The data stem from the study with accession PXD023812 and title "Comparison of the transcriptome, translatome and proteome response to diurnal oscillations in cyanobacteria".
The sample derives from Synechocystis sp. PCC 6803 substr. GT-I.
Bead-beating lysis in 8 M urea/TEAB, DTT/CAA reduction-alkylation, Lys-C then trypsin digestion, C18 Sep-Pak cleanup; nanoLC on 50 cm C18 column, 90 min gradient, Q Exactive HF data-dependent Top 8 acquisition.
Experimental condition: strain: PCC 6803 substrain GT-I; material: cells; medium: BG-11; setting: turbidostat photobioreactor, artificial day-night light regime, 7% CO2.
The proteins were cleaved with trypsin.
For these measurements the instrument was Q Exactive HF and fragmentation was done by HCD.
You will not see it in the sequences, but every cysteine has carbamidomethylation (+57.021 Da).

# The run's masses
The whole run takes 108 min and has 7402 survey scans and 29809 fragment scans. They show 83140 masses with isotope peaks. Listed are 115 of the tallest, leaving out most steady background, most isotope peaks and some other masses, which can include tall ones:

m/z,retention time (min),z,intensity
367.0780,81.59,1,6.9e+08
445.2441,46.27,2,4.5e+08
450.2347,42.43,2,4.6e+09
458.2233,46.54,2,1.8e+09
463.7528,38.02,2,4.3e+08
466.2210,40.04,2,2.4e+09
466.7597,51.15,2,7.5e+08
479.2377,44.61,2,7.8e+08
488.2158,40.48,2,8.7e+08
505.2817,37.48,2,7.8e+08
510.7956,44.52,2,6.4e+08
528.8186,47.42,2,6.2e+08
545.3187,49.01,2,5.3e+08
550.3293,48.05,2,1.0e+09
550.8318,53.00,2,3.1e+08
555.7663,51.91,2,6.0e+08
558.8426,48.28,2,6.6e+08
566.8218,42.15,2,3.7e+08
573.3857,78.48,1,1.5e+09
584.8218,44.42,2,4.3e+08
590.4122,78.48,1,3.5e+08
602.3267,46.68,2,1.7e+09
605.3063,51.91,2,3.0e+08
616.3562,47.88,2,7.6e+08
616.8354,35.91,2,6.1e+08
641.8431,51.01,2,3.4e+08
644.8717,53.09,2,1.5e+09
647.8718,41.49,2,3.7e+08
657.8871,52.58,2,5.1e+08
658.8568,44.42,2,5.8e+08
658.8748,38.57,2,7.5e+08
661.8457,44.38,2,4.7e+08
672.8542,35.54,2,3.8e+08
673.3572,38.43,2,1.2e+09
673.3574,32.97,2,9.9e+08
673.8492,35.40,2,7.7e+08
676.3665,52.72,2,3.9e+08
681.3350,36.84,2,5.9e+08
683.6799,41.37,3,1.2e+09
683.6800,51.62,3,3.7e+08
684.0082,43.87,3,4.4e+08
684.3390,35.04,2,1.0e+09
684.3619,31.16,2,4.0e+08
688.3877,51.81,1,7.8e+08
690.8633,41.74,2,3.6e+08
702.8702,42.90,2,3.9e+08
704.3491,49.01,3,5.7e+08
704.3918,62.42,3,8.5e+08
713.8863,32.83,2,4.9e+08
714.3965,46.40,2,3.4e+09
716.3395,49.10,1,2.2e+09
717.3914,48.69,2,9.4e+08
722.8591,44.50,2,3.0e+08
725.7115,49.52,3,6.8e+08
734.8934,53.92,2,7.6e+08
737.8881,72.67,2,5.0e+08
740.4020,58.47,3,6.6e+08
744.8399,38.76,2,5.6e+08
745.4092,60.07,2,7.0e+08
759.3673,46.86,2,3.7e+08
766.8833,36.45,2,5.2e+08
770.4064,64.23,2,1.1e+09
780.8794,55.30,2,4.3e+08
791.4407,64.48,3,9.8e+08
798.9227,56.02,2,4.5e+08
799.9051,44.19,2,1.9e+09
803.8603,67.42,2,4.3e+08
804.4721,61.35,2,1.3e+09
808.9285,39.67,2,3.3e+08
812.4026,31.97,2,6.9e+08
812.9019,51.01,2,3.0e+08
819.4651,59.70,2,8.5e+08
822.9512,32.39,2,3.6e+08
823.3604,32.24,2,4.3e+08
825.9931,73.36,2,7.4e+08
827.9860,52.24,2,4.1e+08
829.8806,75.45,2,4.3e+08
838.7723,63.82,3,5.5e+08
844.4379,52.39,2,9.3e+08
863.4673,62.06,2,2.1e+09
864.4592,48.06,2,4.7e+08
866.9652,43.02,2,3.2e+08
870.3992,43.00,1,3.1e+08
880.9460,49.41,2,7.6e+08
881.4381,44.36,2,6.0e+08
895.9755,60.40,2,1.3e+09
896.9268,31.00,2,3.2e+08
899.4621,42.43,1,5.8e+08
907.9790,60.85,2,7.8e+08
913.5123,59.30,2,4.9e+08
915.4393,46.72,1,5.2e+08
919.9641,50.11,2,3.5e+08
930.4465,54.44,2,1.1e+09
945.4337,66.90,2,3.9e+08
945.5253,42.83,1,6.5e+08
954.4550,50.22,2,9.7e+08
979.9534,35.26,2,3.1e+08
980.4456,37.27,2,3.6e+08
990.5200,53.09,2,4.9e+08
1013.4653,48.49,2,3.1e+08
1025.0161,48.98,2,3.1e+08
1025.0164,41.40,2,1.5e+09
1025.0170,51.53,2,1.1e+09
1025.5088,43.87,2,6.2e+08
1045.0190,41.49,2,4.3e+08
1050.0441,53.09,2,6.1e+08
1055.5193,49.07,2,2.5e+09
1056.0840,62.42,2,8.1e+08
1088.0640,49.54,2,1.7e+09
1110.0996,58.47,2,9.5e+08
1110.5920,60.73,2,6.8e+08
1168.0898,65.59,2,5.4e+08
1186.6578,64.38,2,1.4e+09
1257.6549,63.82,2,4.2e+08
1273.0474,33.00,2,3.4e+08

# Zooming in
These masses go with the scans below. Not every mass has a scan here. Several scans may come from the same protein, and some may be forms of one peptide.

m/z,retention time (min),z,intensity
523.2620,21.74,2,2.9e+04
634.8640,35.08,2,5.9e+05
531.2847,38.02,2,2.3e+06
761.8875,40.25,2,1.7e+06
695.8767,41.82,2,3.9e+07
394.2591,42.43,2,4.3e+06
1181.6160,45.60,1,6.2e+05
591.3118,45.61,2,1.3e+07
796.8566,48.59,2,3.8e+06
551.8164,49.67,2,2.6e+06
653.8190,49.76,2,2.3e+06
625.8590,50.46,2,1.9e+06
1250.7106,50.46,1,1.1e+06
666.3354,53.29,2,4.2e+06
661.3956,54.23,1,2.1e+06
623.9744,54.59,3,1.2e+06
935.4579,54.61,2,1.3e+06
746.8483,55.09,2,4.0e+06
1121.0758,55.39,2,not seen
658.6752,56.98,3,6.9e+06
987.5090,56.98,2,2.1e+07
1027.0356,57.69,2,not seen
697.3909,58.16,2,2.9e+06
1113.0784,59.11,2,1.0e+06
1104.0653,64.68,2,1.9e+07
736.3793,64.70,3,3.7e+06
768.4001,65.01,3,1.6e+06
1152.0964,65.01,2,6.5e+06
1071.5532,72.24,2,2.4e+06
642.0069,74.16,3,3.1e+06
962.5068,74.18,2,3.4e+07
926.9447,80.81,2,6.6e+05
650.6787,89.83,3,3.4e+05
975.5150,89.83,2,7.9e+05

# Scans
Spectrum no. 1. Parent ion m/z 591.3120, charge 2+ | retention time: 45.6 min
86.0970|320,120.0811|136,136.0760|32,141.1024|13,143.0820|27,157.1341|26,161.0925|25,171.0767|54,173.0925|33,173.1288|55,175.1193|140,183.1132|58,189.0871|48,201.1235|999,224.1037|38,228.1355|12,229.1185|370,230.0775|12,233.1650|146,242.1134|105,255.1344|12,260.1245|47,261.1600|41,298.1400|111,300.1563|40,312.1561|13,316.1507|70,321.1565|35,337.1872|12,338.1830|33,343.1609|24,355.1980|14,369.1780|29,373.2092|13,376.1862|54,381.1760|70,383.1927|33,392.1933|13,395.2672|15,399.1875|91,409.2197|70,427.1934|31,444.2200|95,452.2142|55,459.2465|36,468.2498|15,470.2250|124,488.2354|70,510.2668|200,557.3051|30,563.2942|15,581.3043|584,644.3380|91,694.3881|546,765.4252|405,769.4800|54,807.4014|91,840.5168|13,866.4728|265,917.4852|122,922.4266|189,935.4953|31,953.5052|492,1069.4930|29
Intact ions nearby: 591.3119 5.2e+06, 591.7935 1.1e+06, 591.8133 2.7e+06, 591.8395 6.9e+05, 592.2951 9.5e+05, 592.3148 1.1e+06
Interpreted peaks:
86.0970 imm L/I
136.0760 imm Y
161.0925 internal-ST-28
171.0767 internal-ST-18
173.0925 internal-TA
175.1193 y1
189.0871 internal-ST
201.1235 a2
229.1185 b2
242.1134 internal-STA-18
260.1245 internal-STA
298.1400 b3-18
316.1507 b3
321.1565 y2-17
338.1830 y2
373.2092 internal-LSTA
392.1933 y3-17
399.1875 b4-18
409.2197 y3
468.2498 y9-18^2+
470.2250 b5-18
488.2354 b5
510.2668 y4
563.2942 y5-18
581.3043 y5
694.3881 y6
765.4252 y7
866.4728 y8
935.4953 y9-18
953.5052 y9
First choice: DLSTAIATAYR (prob. 99%)
Source protein: Phosphoribosylamine--glycine ligase (purD, P74232)

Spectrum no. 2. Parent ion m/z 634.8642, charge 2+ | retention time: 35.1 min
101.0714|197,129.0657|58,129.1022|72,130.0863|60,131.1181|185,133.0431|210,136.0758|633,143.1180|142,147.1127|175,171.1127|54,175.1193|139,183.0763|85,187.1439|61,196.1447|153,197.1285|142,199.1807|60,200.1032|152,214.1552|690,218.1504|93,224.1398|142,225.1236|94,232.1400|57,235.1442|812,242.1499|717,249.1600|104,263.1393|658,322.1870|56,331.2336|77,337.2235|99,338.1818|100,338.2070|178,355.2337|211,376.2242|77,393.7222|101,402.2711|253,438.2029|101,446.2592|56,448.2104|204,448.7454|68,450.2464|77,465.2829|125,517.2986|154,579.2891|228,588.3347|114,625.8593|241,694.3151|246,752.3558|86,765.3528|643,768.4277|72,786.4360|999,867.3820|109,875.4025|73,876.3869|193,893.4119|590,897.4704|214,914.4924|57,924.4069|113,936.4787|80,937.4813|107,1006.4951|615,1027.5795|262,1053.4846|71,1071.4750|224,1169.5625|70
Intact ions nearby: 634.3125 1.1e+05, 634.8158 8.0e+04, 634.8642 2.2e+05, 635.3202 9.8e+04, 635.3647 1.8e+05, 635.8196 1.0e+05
Interpreted peaks:
101.0714 a1
129.1022 y1-18
130.0863 y1-17
147.1127 y1
214.1552 a2
218.1504 y2
224.1398 b2-18
225.1236 b2-17
242.1499 b2
331.2336 y3
337.2235 b3-18
338.2070 b3-17
355.2337 b3
393.7222 y8^2+
402.2711 y4
448.7454 y9-18^2+
465.2829 b4-18
517.2986 y5
588.3347 y6
625.8593 prec-18^2+
768.4277 y8-18
786.4360 y8
897.4704 y9-17
914.4924 y9
1027.5795 y10
First choice: QILQPTAN[Deamidated]ALAK (prob. 99%)
Source protein: Phosphoribosylamine--glycine ligase (purD, P74232)

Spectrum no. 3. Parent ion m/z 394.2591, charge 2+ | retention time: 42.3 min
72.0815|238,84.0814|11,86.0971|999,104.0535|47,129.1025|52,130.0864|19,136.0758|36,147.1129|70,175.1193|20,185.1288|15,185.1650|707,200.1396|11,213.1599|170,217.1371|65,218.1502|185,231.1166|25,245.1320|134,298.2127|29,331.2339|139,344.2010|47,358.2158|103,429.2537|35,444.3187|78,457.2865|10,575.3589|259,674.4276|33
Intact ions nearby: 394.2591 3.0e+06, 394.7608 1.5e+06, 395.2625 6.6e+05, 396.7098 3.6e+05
Interpreted peaks:
72.0815 imm V
84.0814 imm K-17
86.0971 imm L/I
104.0535 imm M
129.1025 y1-18
130.0864 y1-17
147.1129 y1
185.1288 internal-LA
185.1650 a2
200.1396 y2-18
213.1599 b2
217.1371 internal-ML-28
218.1502 y2
231.1166 internal-VM
245.1320 internal-ML
298.2127 internal-LLA
331.2339 y3
344.2010 b3
358.2158 internal-MLL
429.2537 internal-MLLA
444.3187 y4
457.2865 b4
575.3589 y5
674.4276 y6
First choice: LVMLLAK (prob. 99%)
Source protein: Aspartate--tRNA(Asp/Asn) ligase (aspS, P73851)

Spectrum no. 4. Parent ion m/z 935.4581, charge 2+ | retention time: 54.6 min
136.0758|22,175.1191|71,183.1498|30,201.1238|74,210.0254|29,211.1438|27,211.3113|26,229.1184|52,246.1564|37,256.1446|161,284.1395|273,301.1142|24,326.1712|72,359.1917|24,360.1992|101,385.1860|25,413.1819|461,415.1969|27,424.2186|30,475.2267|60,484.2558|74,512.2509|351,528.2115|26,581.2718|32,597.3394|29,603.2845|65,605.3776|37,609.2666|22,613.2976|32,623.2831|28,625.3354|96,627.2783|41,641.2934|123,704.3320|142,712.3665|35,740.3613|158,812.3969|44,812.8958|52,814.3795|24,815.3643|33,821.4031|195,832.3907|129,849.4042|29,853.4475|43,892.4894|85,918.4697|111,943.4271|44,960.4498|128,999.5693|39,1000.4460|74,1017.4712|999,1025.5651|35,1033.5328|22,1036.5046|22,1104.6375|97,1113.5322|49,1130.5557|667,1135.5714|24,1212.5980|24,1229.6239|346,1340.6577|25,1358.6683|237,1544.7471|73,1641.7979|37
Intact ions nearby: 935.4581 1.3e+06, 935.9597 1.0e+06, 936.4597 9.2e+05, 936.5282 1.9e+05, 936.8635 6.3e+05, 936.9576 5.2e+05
Interpreted peaks:
175.1191 y1
183.1498 internal-LP-28
201.1238 a2
211.1438 internal-LP
229.1184 b2
246.1564 y2
256.1446 internal-PW-28
284.1395 internal-PW
301.1142 internal-DNA
326.1712 b3
360.1992 y3
413.1819 internal-PWE
415.1969 internal-WEV
475.2267 y4
484.2558 a4
512.2509 b4
603.2845 y5
613.2976 a5
623.2831 b5-18
625.3354 internal-PWEVI
641.2934 b5
704.3320 y6
712.3665 a6
740.3613 b6
812.3969 y14-18^2+
812.8958 y14-17^2+
814.3795 y7-18
815.3643 y7-17
821.4031 y14^2+
832.3907 y7
853.4475 b7
943.4271 y8-17
960.4498 y8
1000.4460 y9-17
1017.4712 y9
1113.5322 y10-17
1130.5557 y10
1212.5980 y11-17
1229.6239 y11
1340.6577 y12-18
1358.6683 y12
1544.7471 y13
1641.7979 y14
First choice: DLPWEVIGQQTQDNAR (prob. 99%)
Source protein: Slr1438 protein (slr1438, P73504)

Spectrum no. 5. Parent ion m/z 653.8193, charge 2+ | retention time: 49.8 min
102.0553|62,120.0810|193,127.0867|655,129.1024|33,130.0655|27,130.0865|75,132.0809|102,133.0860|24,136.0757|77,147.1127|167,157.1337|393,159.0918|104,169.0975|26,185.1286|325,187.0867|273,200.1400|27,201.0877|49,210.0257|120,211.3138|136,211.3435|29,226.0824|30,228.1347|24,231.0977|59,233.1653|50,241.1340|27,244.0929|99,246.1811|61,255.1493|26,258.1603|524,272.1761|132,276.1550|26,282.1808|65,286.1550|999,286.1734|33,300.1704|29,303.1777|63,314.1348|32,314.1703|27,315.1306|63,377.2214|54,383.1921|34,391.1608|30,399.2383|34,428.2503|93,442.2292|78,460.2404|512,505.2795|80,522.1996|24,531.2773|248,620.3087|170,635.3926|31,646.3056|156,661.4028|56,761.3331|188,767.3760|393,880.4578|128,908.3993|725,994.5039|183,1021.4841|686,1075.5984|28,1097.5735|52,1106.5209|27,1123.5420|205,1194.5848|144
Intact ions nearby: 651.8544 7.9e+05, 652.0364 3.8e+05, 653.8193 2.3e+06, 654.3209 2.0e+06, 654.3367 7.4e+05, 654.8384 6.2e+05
Interpreted peaks:
102.0553 imm E
120.0810 imm F
129.1024 y1-18
130.0865 y1-17
147.1127 y1
159.0918 imm W
169.0975 internal-AP
258.1603 a2
272.1761 internal-WI-28
276.1550 y2
286.1550 b2
300.1704 internal-WI
314.1348 internal-PSE
399.2383 b3
442.2292 y4-18
460.2404 y4
531.2773 y5
646.3056 y6
761.3331 y7
908.3993 y8
1021.4841 y9
First choice: VWIFDDAPSEK (prob. 99%)
Source protein: Slr2105 protein (slr2105, P73934)

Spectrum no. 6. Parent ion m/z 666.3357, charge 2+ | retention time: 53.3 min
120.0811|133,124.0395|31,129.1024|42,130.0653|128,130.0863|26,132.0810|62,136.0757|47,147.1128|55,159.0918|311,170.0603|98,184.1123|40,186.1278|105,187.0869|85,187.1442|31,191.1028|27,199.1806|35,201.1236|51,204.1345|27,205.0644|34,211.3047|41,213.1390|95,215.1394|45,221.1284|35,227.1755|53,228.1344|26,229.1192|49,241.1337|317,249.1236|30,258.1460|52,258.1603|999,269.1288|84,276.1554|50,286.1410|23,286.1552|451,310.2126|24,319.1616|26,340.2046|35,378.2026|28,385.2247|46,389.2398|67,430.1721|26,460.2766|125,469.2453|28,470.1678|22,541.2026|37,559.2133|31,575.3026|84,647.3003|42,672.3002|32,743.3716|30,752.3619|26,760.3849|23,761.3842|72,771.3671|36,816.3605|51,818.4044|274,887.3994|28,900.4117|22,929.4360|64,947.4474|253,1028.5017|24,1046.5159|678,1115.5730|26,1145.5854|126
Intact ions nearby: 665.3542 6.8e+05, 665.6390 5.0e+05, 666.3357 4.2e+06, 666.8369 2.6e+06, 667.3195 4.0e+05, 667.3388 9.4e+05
Interpreted peaks:
129.1024 y1-18
130.0863 y1-17
147.1128 y1
159.0918 imm W
201.1236 internal-VE-28
229.1192 internal-VE
258.1460 y2-18
258.1603 a2
276.1554 y2
286.1410 internal-VEG
286.1552 b2
385.2247 b3
389.2398 y3
430.1721 internal-GWDA
460.2766 y4
575.3026 y5
743.3716 y6-18
761.3842 y6
818.4044 y7
929.4360 y8-18
947.4474 y8
1028.5017 y9-18
1046.5159 y9
1145.5854 y10
First choice: WVVEGWDALEK (prob. 99%)
Source protein: Peptide chain release factor 3 (prfC, P73473)

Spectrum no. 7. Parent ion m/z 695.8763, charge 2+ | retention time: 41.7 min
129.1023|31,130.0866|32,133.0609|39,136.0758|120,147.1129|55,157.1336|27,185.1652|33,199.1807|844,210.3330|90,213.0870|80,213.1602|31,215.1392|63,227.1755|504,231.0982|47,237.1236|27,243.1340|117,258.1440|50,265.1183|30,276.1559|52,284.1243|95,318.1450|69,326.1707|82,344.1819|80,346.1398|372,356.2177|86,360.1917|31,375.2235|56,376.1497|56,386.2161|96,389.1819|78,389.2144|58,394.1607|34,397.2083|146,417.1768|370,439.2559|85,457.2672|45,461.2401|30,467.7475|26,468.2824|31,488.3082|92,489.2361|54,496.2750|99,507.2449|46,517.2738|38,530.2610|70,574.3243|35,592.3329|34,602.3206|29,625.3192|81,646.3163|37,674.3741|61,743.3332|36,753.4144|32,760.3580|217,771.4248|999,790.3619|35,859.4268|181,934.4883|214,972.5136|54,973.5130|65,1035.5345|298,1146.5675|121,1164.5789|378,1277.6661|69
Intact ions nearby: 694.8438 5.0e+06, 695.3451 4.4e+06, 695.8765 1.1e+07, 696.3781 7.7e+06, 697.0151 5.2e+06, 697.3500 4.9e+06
Interpreted peaks:
129.1023 y1-18
130.0866 y1-17
136.0758 imm Y
147.1129 y1
185.1652 internal-LV-28
199.1807 a2
213.0870 internal-ET-18
213.1602 internal-LV
215.1392 internal-LE-28
227.1755 b2
231.0982 internal-ET
237.1236 internal-TY-28
243.1340 internal-LE
258.1440 y2-18
265.1183 internal-TY
276.1559 y2
284.1243 internal-PGE
318.1450 internal-YPG
326.1707 internal-LET-18
344.1819 internal-LET
356.2177 b3
375.2235 y3
376.1497 internal-ETY-18
386.2161 y7^2+
394.1607 internal-ETY
397.2083 internal-PGEL
439.2559 b4-18
457.2672 b4
467.7475 y8^2+
488.3082 y4
496.2750 internal-PGELV
507.2449 internal-LETY
602.3206 b5-18
625.3192 internal-PGELVE
674.3741 y6
753.4144 y7-18
771.4248 y7
934.4883 y8
1035.5345 y9
1146.5675 y10-18
1164.5789 y10
1277.6661 y11
First choice: ILETYPGELVEK (prob. 99%)
Source protein: Small ribosomal subunit protein bS1B (rps1b, P74142)

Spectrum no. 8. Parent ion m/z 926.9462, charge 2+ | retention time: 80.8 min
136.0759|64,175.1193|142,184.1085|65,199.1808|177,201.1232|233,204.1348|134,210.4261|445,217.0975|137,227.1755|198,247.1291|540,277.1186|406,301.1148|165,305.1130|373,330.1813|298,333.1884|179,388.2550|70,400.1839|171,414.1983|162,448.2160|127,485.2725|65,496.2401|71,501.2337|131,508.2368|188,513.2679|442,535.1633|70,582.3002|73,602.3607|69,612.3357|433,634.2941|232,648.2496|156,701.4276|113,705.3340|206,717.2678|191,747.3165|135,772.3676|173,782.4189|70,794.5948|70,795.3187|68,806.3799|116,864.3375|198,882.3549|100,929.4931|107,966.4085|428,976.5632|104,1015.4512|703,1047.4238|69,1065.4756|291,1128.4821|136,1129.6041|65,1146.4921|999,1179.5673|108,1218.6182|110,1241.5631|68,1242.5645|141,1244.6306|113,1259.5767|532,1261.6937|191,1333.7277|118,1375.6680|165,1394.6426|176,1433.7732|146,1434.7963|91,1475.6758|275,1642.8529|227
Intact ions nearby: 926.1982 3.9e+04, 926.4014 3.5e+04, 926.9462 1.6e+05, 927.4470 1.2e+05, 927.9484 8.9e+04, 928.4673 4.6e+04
Interpreted peaks:
247.1291 y2
301.1148 internal-DGQ
400.1839 b4
414.1983 internal-DGQL
485.2725 a5
496.2401 b5-17
513.2679 b5
612.3357 b6
772.3676 b7
1015.4512 b10
1128.4821 b11-18
1146.4921 b11
1241.5631 y11
1259.5767 b12
1475.6758 b14-18
First choice: VDGQLVCGGEMLFSLID (prob. 99%)
Source protein: 3-hydroxyacyl-[acyl-carrier-protein] dehydratase FabZ (fabZ, P73848)

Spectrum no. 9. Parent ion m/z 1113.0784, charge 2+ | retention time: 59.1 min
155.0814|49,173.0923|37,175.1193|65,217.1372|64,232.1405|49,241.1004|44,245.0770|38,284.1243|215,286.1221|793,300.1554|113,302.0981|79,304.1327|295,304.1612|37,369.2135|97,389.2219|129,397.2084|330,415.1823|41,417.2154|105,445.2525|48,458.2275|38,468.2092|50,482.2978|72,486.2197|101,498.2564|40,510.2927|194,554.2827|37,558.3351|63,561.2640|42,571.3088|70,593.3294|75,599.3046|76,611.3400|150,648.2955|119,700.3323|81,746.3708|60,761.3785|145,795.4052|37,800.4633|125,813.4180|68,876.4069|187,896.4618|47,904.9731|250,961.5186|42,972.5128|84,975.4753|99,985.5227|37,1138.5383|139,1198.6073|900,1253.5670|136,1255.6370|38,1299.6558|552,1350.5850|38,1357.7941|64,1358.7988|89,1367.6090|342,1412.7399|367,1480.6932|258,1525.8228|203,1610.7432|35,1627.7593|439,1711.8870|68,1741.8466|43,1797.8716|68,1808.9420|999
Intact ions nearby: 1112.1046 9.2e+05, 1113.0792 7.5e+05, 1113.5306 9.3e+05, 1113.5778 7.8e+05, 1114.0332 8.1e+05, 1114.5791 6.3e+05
Interpreted peaks:
155.0814 b2-18
173.0923 b2
175.1193 y1
232.1405 y2
284.1243 internal-PGE
286.1221 b3-18
302.0981 internal-EGD
304.1327 b3
389.2219 a4
397.2084 internal-IPGE
415.1823 internal-EGDI
417.2154 b4
445.2525 y4
510.2927 internal-PGEII
558.3351 y5
611.3400 internal-PGEIIT
700.3323 b7
795.4052 b8-18
800.4633 y7
813.4180 b8
896.4618 y17-17^2+
904.9731 y17^2+
961.5186 y18^2+
972.5128 y9
1198.6073 y11
1299.6558 y12
1412.7399 y13
1525.8228 y14
1711.8870 y16
1808.9420 y17
First choice: ATMIPGEIITPEGDIELNVGR (prob. 99%)
Source protein: Urease subunit beta (ureB, P74386)
Likely co-fragmented peptide: LADEGIFLNDYVDLSQEER/2 at m/z 1113.53, with b3 300.1554, y2 304.1612, b5 486.2197, y4 561.2640, b6 599.3046, y5 648.2955, b7 746.3708, y6 761.3785, y7 876.4069, y8 975.4753, y9 1138.5383, y10 1253.5670, y11 1367.6090, y12 1480.6932, y13 1627.7593, y15 1797.8716

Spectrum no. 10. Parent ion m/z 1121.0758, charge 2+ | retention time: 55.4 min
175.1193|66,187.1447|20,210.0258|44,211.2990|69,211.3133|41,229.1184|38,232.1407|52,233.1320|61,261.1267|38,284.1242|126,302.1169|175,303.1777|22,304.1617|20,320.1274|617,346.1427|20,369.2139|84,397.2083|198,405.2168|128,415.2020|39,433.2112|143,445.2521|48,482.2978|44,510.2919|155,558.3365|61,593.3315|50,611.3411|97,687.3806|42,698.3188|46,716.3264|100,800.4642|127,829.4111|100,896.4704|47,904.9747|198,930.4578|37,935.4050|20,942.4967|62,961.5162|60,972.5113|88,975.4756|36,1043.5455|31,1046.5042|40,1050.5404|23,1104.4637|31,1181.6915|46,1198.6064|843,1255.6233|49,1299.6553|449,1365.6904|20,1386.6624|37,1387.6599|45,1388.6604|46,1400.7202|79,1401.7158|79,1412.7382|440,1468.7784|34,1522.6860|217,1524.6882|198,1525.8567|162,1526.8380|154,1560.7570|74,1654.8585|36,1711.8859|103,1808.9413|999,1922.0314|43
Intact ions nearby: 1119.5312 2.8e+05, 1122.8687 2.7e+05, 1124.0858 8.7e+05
Against scan 9, this peptide measures about 15.99 Da heavier. The peaks in common include scan 9's y9, y11, y12, y13, y16, y17, y17^2+ and y18^2+. Moved by the same mass: that scan's b3 to 320.1274, b4 to 433.2112, b7 to 716.3264, b8 to 829.4111.
Interpreted peaks:
175.1193 y1
229.1184 internal-DI
232.1407 y2
233.1320 internal-M[Oxidation]I-28
261.1267 internal-M[Oxidation]I
284.1242 internal-PGE
302.1169 b3-18
320.1274 b3
369.2139 b4-64
397.2083 internal-IPGE
405.2168 a4
415.2020 b4-18
433.2112 b4
445.2521 y4
510.2919 internal-PGEII
558.3365 y5
611.3411 internal-PGEIIT
687.3806 y6
698.3188 b7-18
716.3264 b7
800.4642 y7
829.4111 b8
904.9747 y17^2+
942.4967 b9
961.5162 y18^2+
972.5113 y9
1043.5455 b10
1198.6064 y11
1299.6553 y12
1412.7382 y13
1654.8585 y15
1711.8859 y16
1808.9413 y17
1922.0314 y18
First choice: ATM[Oxidation]IPGEIITPEGDIELNVGR (prob. 99%)
Source protein: Urease subunit beta (ureB, P74386)

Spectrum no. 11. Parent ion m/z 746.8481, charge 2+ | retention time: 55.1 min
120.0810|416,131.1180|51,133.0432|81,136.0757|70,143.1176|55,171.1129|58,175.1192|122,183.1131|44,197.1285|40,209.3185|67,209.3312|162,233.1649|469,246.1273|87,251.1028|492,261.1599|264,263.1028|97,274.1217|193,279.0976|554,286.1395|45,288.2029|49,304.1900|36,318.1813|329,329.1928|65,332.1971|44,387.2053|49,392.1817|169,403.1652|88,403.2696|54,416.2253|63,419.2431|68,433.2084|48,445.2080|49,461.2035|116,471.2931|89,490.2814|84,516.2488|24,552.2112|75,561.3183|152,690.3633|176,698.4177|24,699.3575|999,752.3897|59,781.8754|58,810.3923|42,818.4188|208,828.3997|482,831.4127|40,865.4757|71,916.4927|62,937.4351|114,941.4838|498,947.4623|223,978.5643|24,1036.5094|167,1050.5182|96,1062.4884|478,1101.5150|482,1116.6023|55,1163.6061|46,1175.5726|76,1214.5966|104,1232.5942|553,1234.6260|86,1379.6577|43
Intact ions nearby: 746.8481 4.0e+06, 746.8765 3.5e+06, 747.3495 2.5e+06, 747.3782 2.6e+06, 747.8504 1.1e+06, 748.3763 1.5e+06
Interpreted peaks:
133.0432 imm C(cam)
136.0757 imm Y
175.1192 y1
246.1273 internal-LC-28
251.1028 a2
274.1217 internal-LC
279.0976 b2
329.1928 y3
387.2053 internal-LCL
392.1817 b3
403.1652 internal-CLE
416.2253 y4
516.2488 internal-LCLE
552.2112 b4
699.3575 y6
810.3923 y7-18
828.3997 y7
941.4838 y8
1101.5150 y9
1214.5966 y10
First choice: DYLCLEPWSGPR (prob. 99%)
Source protein: Slr1438 protein (slr1438, P73504)
Likely co-fragmented peptide: LFGLDEQEAAMLR/2 at m/z 746.88, with b2 261.1599, y2 288.2029, b3 318.1813, y3 419.2431, y4 490.2814, y5 561.3183, y6 690.3633, y7 818.4188, y8 947.4623, y9 1062.4884, y10 1175.5726, y11 1232.5942, y12 1379.6577

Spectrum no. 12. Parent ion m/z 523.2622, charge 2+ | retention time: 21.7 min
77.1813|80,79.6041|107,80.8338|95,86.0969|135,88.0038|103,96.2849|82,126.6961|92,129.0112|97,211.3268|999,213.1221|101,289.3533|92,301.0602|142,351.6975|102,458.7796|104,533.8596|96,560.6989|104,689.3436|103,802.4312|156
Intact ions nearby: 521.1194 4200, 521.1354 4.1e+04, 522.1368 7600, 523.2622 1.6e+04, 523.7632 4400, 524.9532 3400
Interpreted peaks:
86.0969 imm L/I
689.3436 y6
802.4312 y7
First choice: ENLDEAQVK (prob. 80%)
Source protein: Aspartate--tRNA(Asp/Asn) ligase (aspS, P73851), if the peptide is right

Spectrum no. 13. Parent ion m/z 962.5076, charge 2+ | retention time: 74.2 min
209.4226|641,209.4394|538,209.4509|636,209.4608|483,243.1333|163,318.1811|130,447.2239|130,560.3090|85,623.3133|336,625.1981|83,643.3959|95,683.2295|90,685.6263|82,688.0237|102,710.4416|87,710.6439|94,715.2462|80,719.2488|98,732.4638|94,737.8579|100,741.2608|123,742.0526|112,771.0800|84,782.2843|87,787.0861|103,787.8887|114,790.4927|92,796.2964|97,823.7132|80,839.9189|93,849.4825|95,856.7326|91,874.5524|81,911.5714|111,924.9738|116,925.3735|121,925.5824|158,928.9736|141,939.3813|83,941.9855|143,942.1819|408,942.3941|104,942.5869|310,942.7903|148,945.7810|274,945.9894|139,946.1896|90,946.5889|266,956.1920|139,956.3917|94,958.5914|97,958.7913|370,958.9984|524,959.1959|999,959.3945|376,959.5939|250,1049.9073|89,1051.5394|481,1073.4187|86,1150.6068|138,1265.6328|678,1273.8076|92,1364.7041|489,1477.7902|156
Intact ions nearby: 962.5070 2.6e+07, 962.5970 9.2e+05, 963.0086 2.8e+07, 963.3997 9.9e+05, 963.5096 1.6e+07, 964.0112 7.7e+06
Interpreted peaks:
318.1811 b3
447.2239 b4
560.3090 b5
623.3133 y6
849.4825 y8
1051.5394 y10
1150.6068 y11
1265.6328 y12
1364.7041 y13
1477.7902 y14
First choice: FGLELVDVSDLLGNTGFK (prob. 90%)
Source protein: Aspartate--tRNA(Asp/Asn) ligase (aspS, P73851)

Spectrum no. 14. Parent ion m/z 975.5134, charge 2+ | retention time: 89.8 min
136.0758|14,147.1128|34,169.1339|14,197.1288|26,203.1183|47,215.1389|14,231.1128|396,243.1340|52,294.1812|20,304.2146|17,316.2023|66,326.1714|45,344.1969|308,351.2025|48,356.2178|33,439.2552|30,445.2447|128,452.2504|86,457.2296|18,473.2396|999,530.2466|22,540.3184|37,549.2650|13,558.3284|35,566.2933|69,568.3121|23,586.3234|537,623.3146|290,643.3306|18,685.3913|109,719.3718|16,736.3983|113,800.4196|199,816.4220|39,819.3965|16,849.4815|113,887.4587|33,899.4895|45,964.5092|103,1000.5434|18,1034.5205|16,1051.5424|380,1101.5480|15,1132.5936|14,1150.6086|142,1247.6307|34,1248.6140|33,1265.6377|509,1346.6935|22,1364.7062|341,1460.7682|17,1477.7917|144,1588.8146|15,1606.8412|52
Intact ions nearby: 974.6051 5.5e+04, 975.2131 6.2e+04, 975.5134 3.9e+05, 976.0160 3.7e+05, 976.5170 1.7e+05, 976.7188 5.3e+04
Against scan 13, the neutral mass is about 26.01 Da heavier. The peaks in common include scan 13's y6, y8, y10, y11, y12, y13 and y14. Shifted by that mass: scan 13's b3 to 344.1969, b4 to 473.2396, b5 to 586.3234.
Interpreted peaks:
147.1128 y1
203.1183 a2
215.1389 internal-LE-28
231.1128 b2
243.1340 internal-LE
294.1812 y2
316.2023 a3
344.1969 b3
351.2025 y3
356.2178 internal-LEL
445.2447 a4
452.2504 y4
457.2296 internal-ELVD
473.2396 b4
549.2650 y5-17
558.3284 a5
566.2933 y5
568.3121 b5-18
586.3234 b5
623.3146 y6
685.3913 b6
719.3718 y7-17
736.3983 y7
800.4196 b7
849.4815 y8
899.4895 b8
964.5092 y9
1034.5205 y10-17
1051.5424 y10
1101.5480 b10
1132.5936 y11-18
1150.6086 y11
1247.6307 y12-18
1248.6140 y12-17
1265.6377 y12
1346.6935 y13-18
1364.7062 y13
1460.7682 y14-17
1477.7917 y14
1588.8146 y15-18
1606.8412 y15
First choice: [Delta:H(2)C(2)]-FGLELVDVSDLLGNTGFK (prob. 90%)
Source protein: Aspartate--tRNA(Asp/Asn) ligase (aspS, P73851)

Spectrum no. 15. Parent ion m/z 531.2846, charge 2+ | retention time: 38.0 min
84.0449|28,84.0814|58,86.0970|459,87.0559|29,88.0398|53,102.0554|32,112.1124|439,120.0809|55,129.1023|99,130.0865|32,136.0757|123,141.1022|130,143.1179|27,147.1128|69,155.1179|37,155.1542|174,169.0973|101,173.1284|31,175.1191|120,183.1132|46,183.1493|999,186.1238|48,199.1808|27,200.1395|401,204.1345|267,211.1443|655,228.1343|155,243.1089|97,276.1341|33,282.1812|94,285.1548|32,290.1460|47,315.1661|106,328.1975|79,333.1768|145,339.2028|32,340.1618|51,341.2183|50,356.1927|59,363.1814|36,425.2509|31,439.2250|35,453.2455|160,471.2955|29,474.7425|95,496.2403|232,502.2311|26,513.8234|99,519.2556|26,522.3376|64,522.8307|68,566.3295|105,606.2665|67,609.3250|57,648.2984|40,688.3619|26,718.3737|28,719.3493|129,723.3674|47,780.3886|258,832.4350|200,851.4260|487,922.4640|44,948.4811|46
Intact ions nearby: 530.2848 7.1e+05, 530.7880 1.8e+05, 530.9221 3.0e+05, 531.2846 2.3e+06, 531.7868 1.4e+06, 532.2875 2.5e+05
Interpreted peaks:
84.0449 imm E-18
84.0814 imm K-17
86.0970 imm L/I
87.0559 imm N
102.0554 imm E
112.1124 a1
129.1023 y1-18
130.0865 y1-17
136.0757 imm Y
147.1128 y1
183.1493 a2
186.1238 y2-18
200.1395 internal-NI-28
204.1345 y2
211.1443 b2
228.1343 internal-NI
243.1089 internal-AGN
282.1812 b3
285.1548 internal-GNI
315.1661 y3-18
333.1768 y3
339.2028 b4
356.1927 internal-AGNI
425.2509 a5
453.2455 b5
496.2403 y4
566.3295 b6
609.3250 y5
723.3674 y6
780.3886 y7
851.4260 y8
922.4640 y9
First choice: [Delta:H(2)C(2)]-IAAGNIYEGK (prob. 85%)
Source protein: Small ribosomal subunit protein bS1B (rps1b, P74142)

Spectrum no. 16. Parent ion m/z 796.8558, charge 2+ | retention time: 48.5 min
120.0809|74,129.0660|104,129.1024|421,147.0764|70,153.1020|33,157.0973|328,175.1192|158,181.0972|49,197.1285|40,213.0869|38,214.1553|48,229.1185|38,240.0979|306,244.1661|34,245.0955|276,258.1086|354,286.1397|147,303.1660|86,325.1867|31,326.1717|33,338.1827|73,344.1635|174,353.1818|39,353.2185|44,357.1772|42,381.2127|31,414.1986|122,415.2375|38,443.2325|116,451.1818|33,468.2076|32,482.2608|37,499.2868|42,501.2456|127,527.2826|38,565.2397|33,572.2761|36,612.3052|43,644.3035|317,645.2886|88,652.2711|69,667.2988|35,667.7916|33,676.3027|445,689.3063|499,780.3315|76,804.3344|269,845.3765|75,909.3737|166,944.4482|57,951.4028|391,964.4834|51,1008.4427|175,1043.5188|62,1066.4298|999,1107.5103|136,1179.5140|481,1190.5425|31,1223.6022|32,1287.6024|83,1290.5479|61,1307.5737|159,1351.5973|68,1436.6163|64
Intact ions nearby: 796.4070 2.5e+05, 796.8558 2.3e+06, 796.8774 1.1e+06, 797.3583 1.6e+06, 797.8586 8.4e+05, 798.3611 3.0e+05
Interpreted peaks:
120.0809 imm F
129.1024 a2
157.0973 b2
175.1192 y1
229.1185 internal-VE
240.0979 internal-EQ-18
258.1086 internal-EQ
286.1397 b3
338.1827 y2
357.1772 internal-VEQ
414.1986 b4
499.2868 a5
501.2456 y3
527.2826 b5
645.2886 y10-18^2+
689.3063 y5
804.3344 y6
951.4028 y7
1066.4298 y8
1179.5140 y9
1290.5479 y10-17
1307.5737 y10
1436.6163 y11
First choice: GVEQIDFDGMYYR (prob. 99%)
Source protein: Phosphoribosylamine--glycine ligase (purD, P74232)

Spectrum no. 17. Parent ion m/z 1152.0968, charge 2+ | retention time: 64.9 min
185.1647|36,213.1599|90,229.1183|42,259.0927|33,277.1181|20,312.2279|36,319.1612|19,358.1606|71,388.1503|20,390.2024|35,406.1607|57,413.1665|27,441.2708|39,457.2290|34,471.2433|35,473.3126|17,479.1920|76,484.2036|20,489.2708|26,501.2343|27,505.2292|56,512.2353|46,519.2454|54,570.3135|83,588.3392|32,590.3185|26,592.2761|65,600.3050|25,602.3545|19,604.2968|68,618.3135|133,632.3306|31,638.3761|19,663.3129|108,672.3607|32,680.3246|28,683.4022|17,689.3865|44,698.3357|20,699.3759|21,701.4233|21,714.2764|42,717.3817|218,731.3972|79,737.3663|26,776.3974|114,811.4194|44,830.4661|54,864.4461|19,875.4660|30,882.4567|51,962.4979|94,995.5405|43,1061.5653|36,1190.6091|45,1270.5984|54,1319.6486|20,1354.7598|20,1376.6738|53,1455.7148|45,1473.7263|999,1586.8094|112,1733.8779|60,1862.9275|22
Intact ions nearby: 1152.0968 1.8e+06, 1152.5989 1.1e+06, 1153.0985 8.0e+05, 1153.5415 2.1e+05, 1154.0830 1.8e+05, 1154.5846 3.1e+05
Interpreted peaks:
185.1647 a2
213.1599 b2
229.1183 internal-VE
259.0927 internal-EE
277.1181 internal-EF
312.2279 b3
319.1612 y3
358.1606 internal-VEE
388.1503 internal-EEF-18
390.2024 internal-EFL
406.1607 internal-EEF
413.1665 internal-PGEE
441.2708 b4
457.2290 internal-VVEE
479.1920 y4
505.2292 internal-VEEF
512.2353 internal-PGEEV
519.2454 internal-EEFL
570.3135 b5
592.2761 y5
663.3129 y6
680.3246 y13-17^2+
689.3865 a6
699.3759 b6-18
717.3817 b6
737.3663 y14^2+
776.3974 y7
830.4661 b7
875.4660 y8
962.4979 y9
1061.5653 y10
1190.6091 y11
1319.6486 y12
1376.6738 y13
1455.7148 y14-18
1473.7263 y14
1586.8094 y15
1733.8779 y16
1862.9275 y17
First choice: IVVEEFLPGEEVSVLALCDGK (prob. 99%)
Source protein: Phosphoribosylamine--glycine ligase (purD, P74232)

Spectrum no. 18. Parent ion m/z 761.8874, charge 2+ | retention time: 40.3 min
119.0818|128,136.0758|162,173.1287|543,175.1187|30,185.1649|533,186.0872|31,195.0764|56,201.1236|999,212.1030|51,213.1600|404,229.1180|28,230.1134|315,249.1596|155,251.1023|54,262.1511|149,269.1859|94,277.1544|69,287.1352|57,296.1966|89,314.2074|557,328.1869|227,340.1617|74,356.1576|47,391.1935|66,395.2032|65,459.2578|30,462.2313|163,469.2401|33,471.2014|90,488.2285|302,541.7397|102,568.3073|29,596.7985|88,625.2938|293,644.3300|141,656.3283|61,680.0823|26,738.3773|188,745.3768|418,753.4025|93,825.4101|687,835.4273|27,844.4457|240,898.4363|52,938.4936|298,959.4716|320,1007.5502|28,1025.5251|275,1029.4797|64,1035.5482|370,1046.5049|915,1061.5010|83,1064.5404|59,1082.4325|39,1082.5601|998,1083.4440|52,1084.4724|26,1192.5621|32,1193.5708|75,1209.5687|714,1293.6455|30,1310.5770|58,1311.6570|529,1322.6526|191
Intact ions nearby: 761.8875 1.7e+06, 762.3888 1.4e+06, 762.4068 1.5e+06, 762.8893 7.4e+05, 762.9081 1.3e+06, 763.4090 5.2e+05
Interpreted peaks: none
First choice: not identified

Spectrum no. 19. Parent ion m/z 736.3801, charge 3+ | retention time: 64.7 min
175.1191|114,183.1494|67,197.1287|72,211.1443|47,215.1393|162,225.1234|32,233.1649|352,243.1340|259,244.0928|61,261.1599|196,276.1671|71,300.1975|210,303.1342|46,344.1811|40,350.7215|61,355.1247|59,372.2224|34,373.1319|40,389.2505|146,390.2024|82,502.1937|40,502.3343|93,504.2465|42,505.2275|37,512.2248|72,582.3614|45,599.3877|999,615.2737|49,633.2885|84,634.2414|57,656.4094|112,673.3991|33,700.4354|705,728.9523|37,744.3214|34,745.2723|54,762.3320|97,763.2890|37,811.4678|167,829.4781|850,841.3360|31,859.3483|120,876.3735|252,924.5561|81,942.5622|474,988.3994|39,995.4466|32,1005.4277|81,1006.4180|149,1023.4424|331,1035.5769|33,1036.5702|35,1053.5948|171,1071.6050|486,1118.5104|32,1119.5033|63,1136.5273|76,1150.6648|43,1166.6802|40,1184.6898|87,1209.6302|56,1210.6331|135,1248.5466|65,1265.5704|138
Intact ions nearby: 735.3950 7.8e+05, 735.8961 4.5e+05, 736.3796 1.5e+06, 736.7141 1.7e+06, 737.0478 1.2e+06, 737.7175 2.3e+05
Interpreted peaks:
175.1191 y1
183.1494 internal-PI-28
197.1287 internal-LT-18
211.1443 internal-PI
215.1393 internal-LT
225.1234 internal-LE-18
233.1649 a2
243.1340 internal-LE
244.0928 internal-DQ
261.1599 b2
276.1671 y2
300.1975 y5^2+
344.1811 internal-IET
350.7215 y6^2+
372.2224 y3-17
389.2505 y3
390.2024 b3
502.3343 y4
504.2465 internal-ENFL
505.2275 b4
582.3614 y5-17
599.3877 y5
615.2737 b5-18
633.2885 b5
700.4354 y6
744.3214 b6-18
762.3320 b6
811.4678 y7-18
829.4781 y7
859.3483 b7-17
876.3735 b7
924.5561 y8-18
942.5622 y8
995.4466 a8
1005.4277 b8-18
1006.4180 b8-17
1023.4424 b8
1053.5948 y9-18
1071.6050 y9
1118.5104 b9-18
1119.5033 b9-17
1136.5273 b9
1166.6802 y10-18
1184.6898 y10
1248.5466 b10-17
1265.5704 b10
First choice: FLEDQENFLEIETPILTR (prob. 99%)
Source protein: Aspartate--tRNA(Asp/Asn) ligase (aspS, P73851)

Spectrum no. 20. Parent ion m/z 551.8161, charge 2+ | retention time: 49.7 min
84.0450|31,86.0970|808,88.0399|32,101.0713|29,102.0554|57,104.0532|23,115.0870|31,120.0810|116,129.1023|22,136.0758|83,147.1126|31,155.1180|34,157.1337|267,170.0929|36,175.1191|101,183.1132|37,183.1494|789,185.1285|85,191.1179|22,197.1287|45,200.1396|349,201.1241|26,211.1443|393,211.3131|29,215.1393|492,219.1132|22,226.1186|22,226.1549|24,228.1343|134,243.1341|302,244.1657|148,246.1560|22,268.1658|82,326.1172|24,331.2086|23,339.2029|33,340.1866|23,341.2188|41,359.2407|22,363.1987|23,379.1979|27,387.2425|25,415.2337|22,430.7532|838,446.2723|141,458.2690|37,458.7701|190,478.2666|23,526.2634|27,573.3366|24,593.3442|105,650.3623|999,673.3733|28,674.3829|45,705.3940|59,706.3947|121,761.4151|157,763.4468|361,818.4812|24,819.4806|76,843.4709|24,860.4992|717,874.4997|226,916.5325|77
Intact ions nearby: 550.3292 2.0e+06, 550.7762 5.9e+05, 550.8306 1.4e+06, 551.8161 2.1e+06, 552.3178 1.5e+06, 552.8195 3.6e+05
Interpreted peaks:
84.0450 imm E-18
86.0970 imm L/I
102.0554 imm E
120.0810 imm F
157.1337 internal-LA-28
175.1191 y1
183.1132 internal-SL-18
183.1494 internal-PL-28
185.1285 internal-LA
201.1241 internal-SL
211.1443 internal-PL
215.1393 a2
243.1341 b2
246.1560 y2
268.1658 internal-PLG
340.1866 b3
359.2407 y3
415.2337 internal-PLGF
430.7532 y8^2+
446.2723 y4
593.3442 y5
650.3623 y6
763.4468 y7
843.4709 y8-17
860.4992 y8
First choice: LEPLGFSLAR (prob. 99%)
Source protein: Peptide chain release factor 3 (prfC, P73473)

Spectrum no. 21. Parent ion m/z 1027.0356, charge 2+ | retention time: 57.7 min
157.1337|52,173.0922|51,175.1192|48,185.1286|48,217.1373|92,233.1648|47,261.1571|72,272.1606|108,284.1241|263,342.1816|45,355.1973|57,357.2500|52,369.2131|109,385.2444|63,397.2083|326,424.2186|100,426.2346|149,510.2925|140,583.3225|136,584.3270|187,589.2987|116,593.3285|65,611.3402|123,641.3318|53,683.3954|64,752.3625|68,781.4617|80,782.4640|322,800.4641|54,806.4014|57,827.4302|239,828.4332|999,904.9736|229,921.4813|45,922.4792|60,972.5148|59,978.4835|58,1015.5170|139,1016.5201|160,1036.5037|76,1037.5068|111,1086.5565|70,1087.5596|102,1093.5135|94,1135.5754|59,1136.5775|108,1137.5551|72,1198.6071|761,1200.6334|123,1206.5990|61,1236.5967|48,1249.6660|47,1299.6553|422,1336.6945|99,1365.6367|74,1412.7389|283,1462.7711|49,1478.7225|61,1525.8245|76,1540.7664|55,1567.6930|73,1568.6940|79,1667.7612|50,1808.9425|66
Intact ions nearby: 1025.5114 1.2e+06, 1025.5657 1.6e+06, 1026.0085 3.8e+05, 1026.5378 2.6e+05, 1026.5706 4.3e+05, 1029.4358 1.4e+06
Relative to scan 9, the neutral mass is about 172.09 Da lighter. The peaks in common include scan 9's y7, y9, y11, y12, y13, y14, y17 and y17^2+. Shifted by that mass: that scan's b8 to 641.3318 (b6 here).
Interpreted peaks:
175.1192 y1
217.1373 a2
284.1241 internal-PGE
342.1816 b3
397.2083 internal-IPGE
510.2925 internal-PGEII
611.3402 internal-PGEIIT
641.3318 b6
800.4641 y7
904.9736 y17^2+
972.5148 y9
1198.6071 y11
1299.6553 y12
1412.7389 y13
1525.8245 y14
1808.9425 y17
First choice: MIPGEIITPEGDIELNVGR (prob. 99%)
Source protein: Urease subunit beta (ureB, P74386)

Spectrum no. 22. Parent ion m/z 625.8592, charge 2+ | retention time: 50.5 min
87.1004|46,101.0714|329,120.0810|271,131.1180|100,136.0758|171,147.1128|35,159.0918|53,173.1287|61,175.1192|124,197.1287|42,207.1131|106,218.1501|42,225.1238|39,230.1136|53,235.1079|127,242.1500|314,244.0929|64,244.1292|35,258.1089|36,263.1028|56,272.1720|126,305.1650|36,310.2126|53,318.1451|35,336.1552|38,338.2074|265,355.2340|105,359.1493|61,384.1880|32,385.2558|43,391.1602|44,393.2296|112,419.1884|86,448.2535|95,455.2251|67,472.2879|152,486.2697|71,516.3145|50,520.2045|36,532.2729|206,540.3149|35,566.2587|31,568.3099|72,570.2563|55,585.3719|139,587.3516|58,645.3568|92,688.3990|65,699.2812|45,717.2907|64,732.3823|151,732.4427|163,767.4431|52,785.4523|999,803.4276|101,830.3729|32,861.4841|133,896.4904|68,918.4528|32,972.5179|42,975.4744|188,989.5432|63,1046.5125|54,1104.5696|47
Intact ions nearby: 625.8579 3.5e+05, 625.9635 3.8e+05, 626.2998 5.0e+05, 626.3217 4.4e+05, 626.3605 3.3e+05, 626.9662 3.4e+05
Interpreted peaks:
101.0714 imm Q
147.1128 y1
197.1287 a2
207.1131 b2-18
218.1501 y2
225.1238 b2
310.2126 a3
338.2074 b3
355.2340 internal-ILQ
384.1880 internal-PTAN
393.2296 y8^2+
448.2535 b4-18
455.2251 internal-PTANA
516.3145 y5
568.3099 internal-PTANAL
587.3516 y6
688.3990 y7
767.4431 y8-18
785.4523 y8
896.4904 y9-17
First choice: [Gln->pyro-Glu]-QILQPTANALAK (prob. 99%)
Source protein: Phosphoribosylamine--glycine ligase (purD, P74232)
Likely co-fragmented peptide: FDQEFLSLPR/2 at m/z 626.32, with y1 175.1192, b2 263.1028, y2 272.1720, y3 385.2558, b3 391.1602, y4 472.2879, b4 520.2045, y5 585.3719, y6 732.4427, y7 861.4841, y8 989.5432, y9 1104.5696

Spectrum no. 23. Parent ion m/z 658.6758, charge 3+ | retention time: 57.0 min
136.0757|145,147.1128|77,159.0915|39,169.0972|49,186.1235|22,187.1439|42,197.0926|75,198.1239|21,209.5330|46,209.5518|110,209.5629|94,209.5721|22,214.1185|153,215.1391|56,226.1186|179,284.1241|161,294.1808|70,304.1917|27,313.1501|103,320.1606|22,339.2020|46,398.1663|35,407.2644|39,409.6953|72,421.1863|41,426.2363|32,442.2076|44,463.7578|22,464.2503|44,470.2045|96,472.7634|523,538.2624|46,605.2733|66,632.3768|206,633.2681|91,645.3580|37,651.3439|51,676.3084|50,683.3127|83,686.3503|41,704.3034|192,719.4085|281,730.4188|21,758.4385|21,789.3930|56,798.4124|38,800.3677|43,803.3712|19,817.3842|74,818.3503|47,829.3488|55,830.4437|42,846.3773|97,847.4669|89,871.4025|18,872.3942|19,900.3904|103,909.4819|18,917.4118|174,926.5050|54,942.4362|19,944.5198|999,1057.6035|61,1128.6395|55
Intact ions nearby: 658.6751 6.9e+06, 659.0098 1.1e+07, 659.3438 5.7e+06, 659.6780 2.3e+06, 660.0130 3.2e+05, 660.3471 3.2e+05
Interpreted peaks:
136.0757 imm Y
147.1128 y1
159.0915 imm W
186.1235 a2
197.0926 b2-17
198.1239 internal-PQ-28
214.1185 b2
226.1186 internal-PQ
284.1241 internal-PGE
294.1808 y2
313.1501 internal-PQS
339.2020 internal-LPQ
398.1663 internal-NPGE
407.2644 y3
421.1863 internal-WYA
426.2363 internal-LPQS
463.7578 y8-18^2+
464.2503 y8-17^2+
470.2045 internal-PGEW
472.7634 y8^2+
538.2624 internal-PQSPQ
632.3768 y5
633.2681 internal-PGEWY
651.3439 internal-PQSPQL
683.3127 b6
704.3034 internal-PGEWYA
719.4085 y6
829.3488 b7-17
830.4437 y7-17
846.3773 b7
847.4669 y7
900.3904 b8-17
917.4118 b8
926.5050 y8-18
944.5198 y8
1057.6035 y9
1128.6395 y10
First choice: VNPGEWYALPQSPQLFK (prob. 99%)
Source protein: Aspartate--tRNA(Asp/Asn) ligase (aspS, P73851)

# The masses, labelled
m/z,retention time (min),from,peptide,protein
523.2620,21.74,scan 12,ENLDEAQVK (uncertain),"aspS, if the peptide is right"
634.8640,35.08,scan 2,QILQPTAN[Deamidated]ALAK,purD
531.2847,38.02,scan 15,[Delta:H(2)C(2)]-IAAGNIYEGK,rps1b
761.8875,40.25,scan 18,no label,-
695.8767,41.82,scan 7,ILETYPGELVEK,rps1b
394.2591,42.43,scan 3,LVMLLAK,aspS
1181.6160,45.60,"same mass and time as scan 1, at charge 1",DLSTAIATAYR,purD
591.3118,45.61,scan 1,DLSTAIATAYR,purD
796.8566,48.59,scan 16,GVEQIDFDGMYYR,purD
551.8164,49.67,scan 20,LEPLGFSLAR,prfC
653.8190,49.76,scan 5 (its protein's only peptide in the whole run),VWIFDDAPSEK,Slr2105 protein (P73934) (rests on one peptide)
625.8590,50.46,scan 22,[Gln->pyro-Glu]-QILQPTANALAK,purD
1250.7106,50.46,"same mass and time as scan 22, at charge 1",[Gln->pyro-Glu]-QILQPTANALAK,purD
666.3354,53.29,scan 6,WVVEGWDALEK,prfC
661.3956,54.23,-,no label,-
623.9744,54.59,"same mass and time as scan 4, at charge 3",DLPWEVIGQQTQDNAR,Slr1438 protein (P73504)
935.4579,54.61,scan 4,DLPWEVIGQQTQDNAR,Slr1438 protein (P73504)
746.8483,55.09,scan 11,DYLCLEPWSGPR,Slr1438 protein (P73504)
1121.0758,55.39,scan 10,ATM[Oxidation]IPGEIITPEGDIELNVGR,ureB
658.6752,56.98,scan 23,VNPGEWYALPQSPQLFK,aspS
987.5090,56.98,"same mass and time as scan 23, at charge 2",VNPGEWYALPQSPQLFK,aspS
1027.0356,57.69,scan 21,MIPGEIITPEGDIELNVGR,ureB
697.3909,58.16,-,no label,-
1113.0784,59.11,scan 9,ATMIPGEIITPEGDIELNVGR,ureB
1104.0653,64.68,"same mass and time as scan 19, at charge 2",FLEDQENFLEIETPILTR,aspS
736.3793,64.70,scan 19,FLEDQENFLEIETPILTR,aspS
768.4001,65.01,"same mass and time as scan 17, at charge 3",IVVEEFLPGEEVSVLALCDGK,purD
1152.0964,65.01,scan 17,IVVEEFLPGEEVSVLALCDGK,purD
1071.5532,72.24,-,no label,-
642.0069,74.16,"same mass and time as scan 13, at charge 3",FGLELVDVSDLLGNTGFK,aspS
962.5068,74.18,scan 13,FGLELVDVSDLLGNTGFK,aspS
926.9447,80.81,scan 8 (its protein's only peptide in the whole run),VDGQLVCGGEMLFSLID,fabZ (rests on one peptide)
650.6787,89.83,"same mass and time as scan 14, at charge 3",[Delta:H(2)C(2)]-FGLELVDVSDLLGNTGFK,aspS
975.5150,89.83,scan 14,[Delta:H(2)C(2)]-FGLELVDVSDLLGNTGFK,aspS

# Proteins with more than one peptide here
- Scans 1, 2, 16, 17 and 22: 4 peptides of Phosphoribosylamine--glycine ligase (purD, P74232). These scans cover residues 179-199, 245-256 and 388-411 of its 419 residues.
- Scans 3, 13, 14, 19 and 23: 4 peptides of Aspartate--tRNA(Asp/Asn) ligase (aspS, P73851). These scans cover residues 157-174, 189-205, 296-313 and 544-550 of its 599 residues. Scan 12 may belong here too.
- Scans 4 and 11: 2 peptides of Slr1438 protein (slr1438, P73504). These scans cover residues 96-111 and 249-260 of its 289 residues.
- Scans 6 and 20: 2 peptides of Peptide chain release factor 3 (prfC, P73473). These scans cover residues 479-499 of its 547 residues.
- Scans 7 and 15: 2 peptides of Small ribosomal subunit protein bS1B (rps1b, P74142). These scans cover residues 191-200 and 263-274 of its 305 residues.
- Scans 9, 10 and 21: 2 peptides of Urease subunit beta (ureB, P74386). These scans cover residues 2-22 of its 105 residues.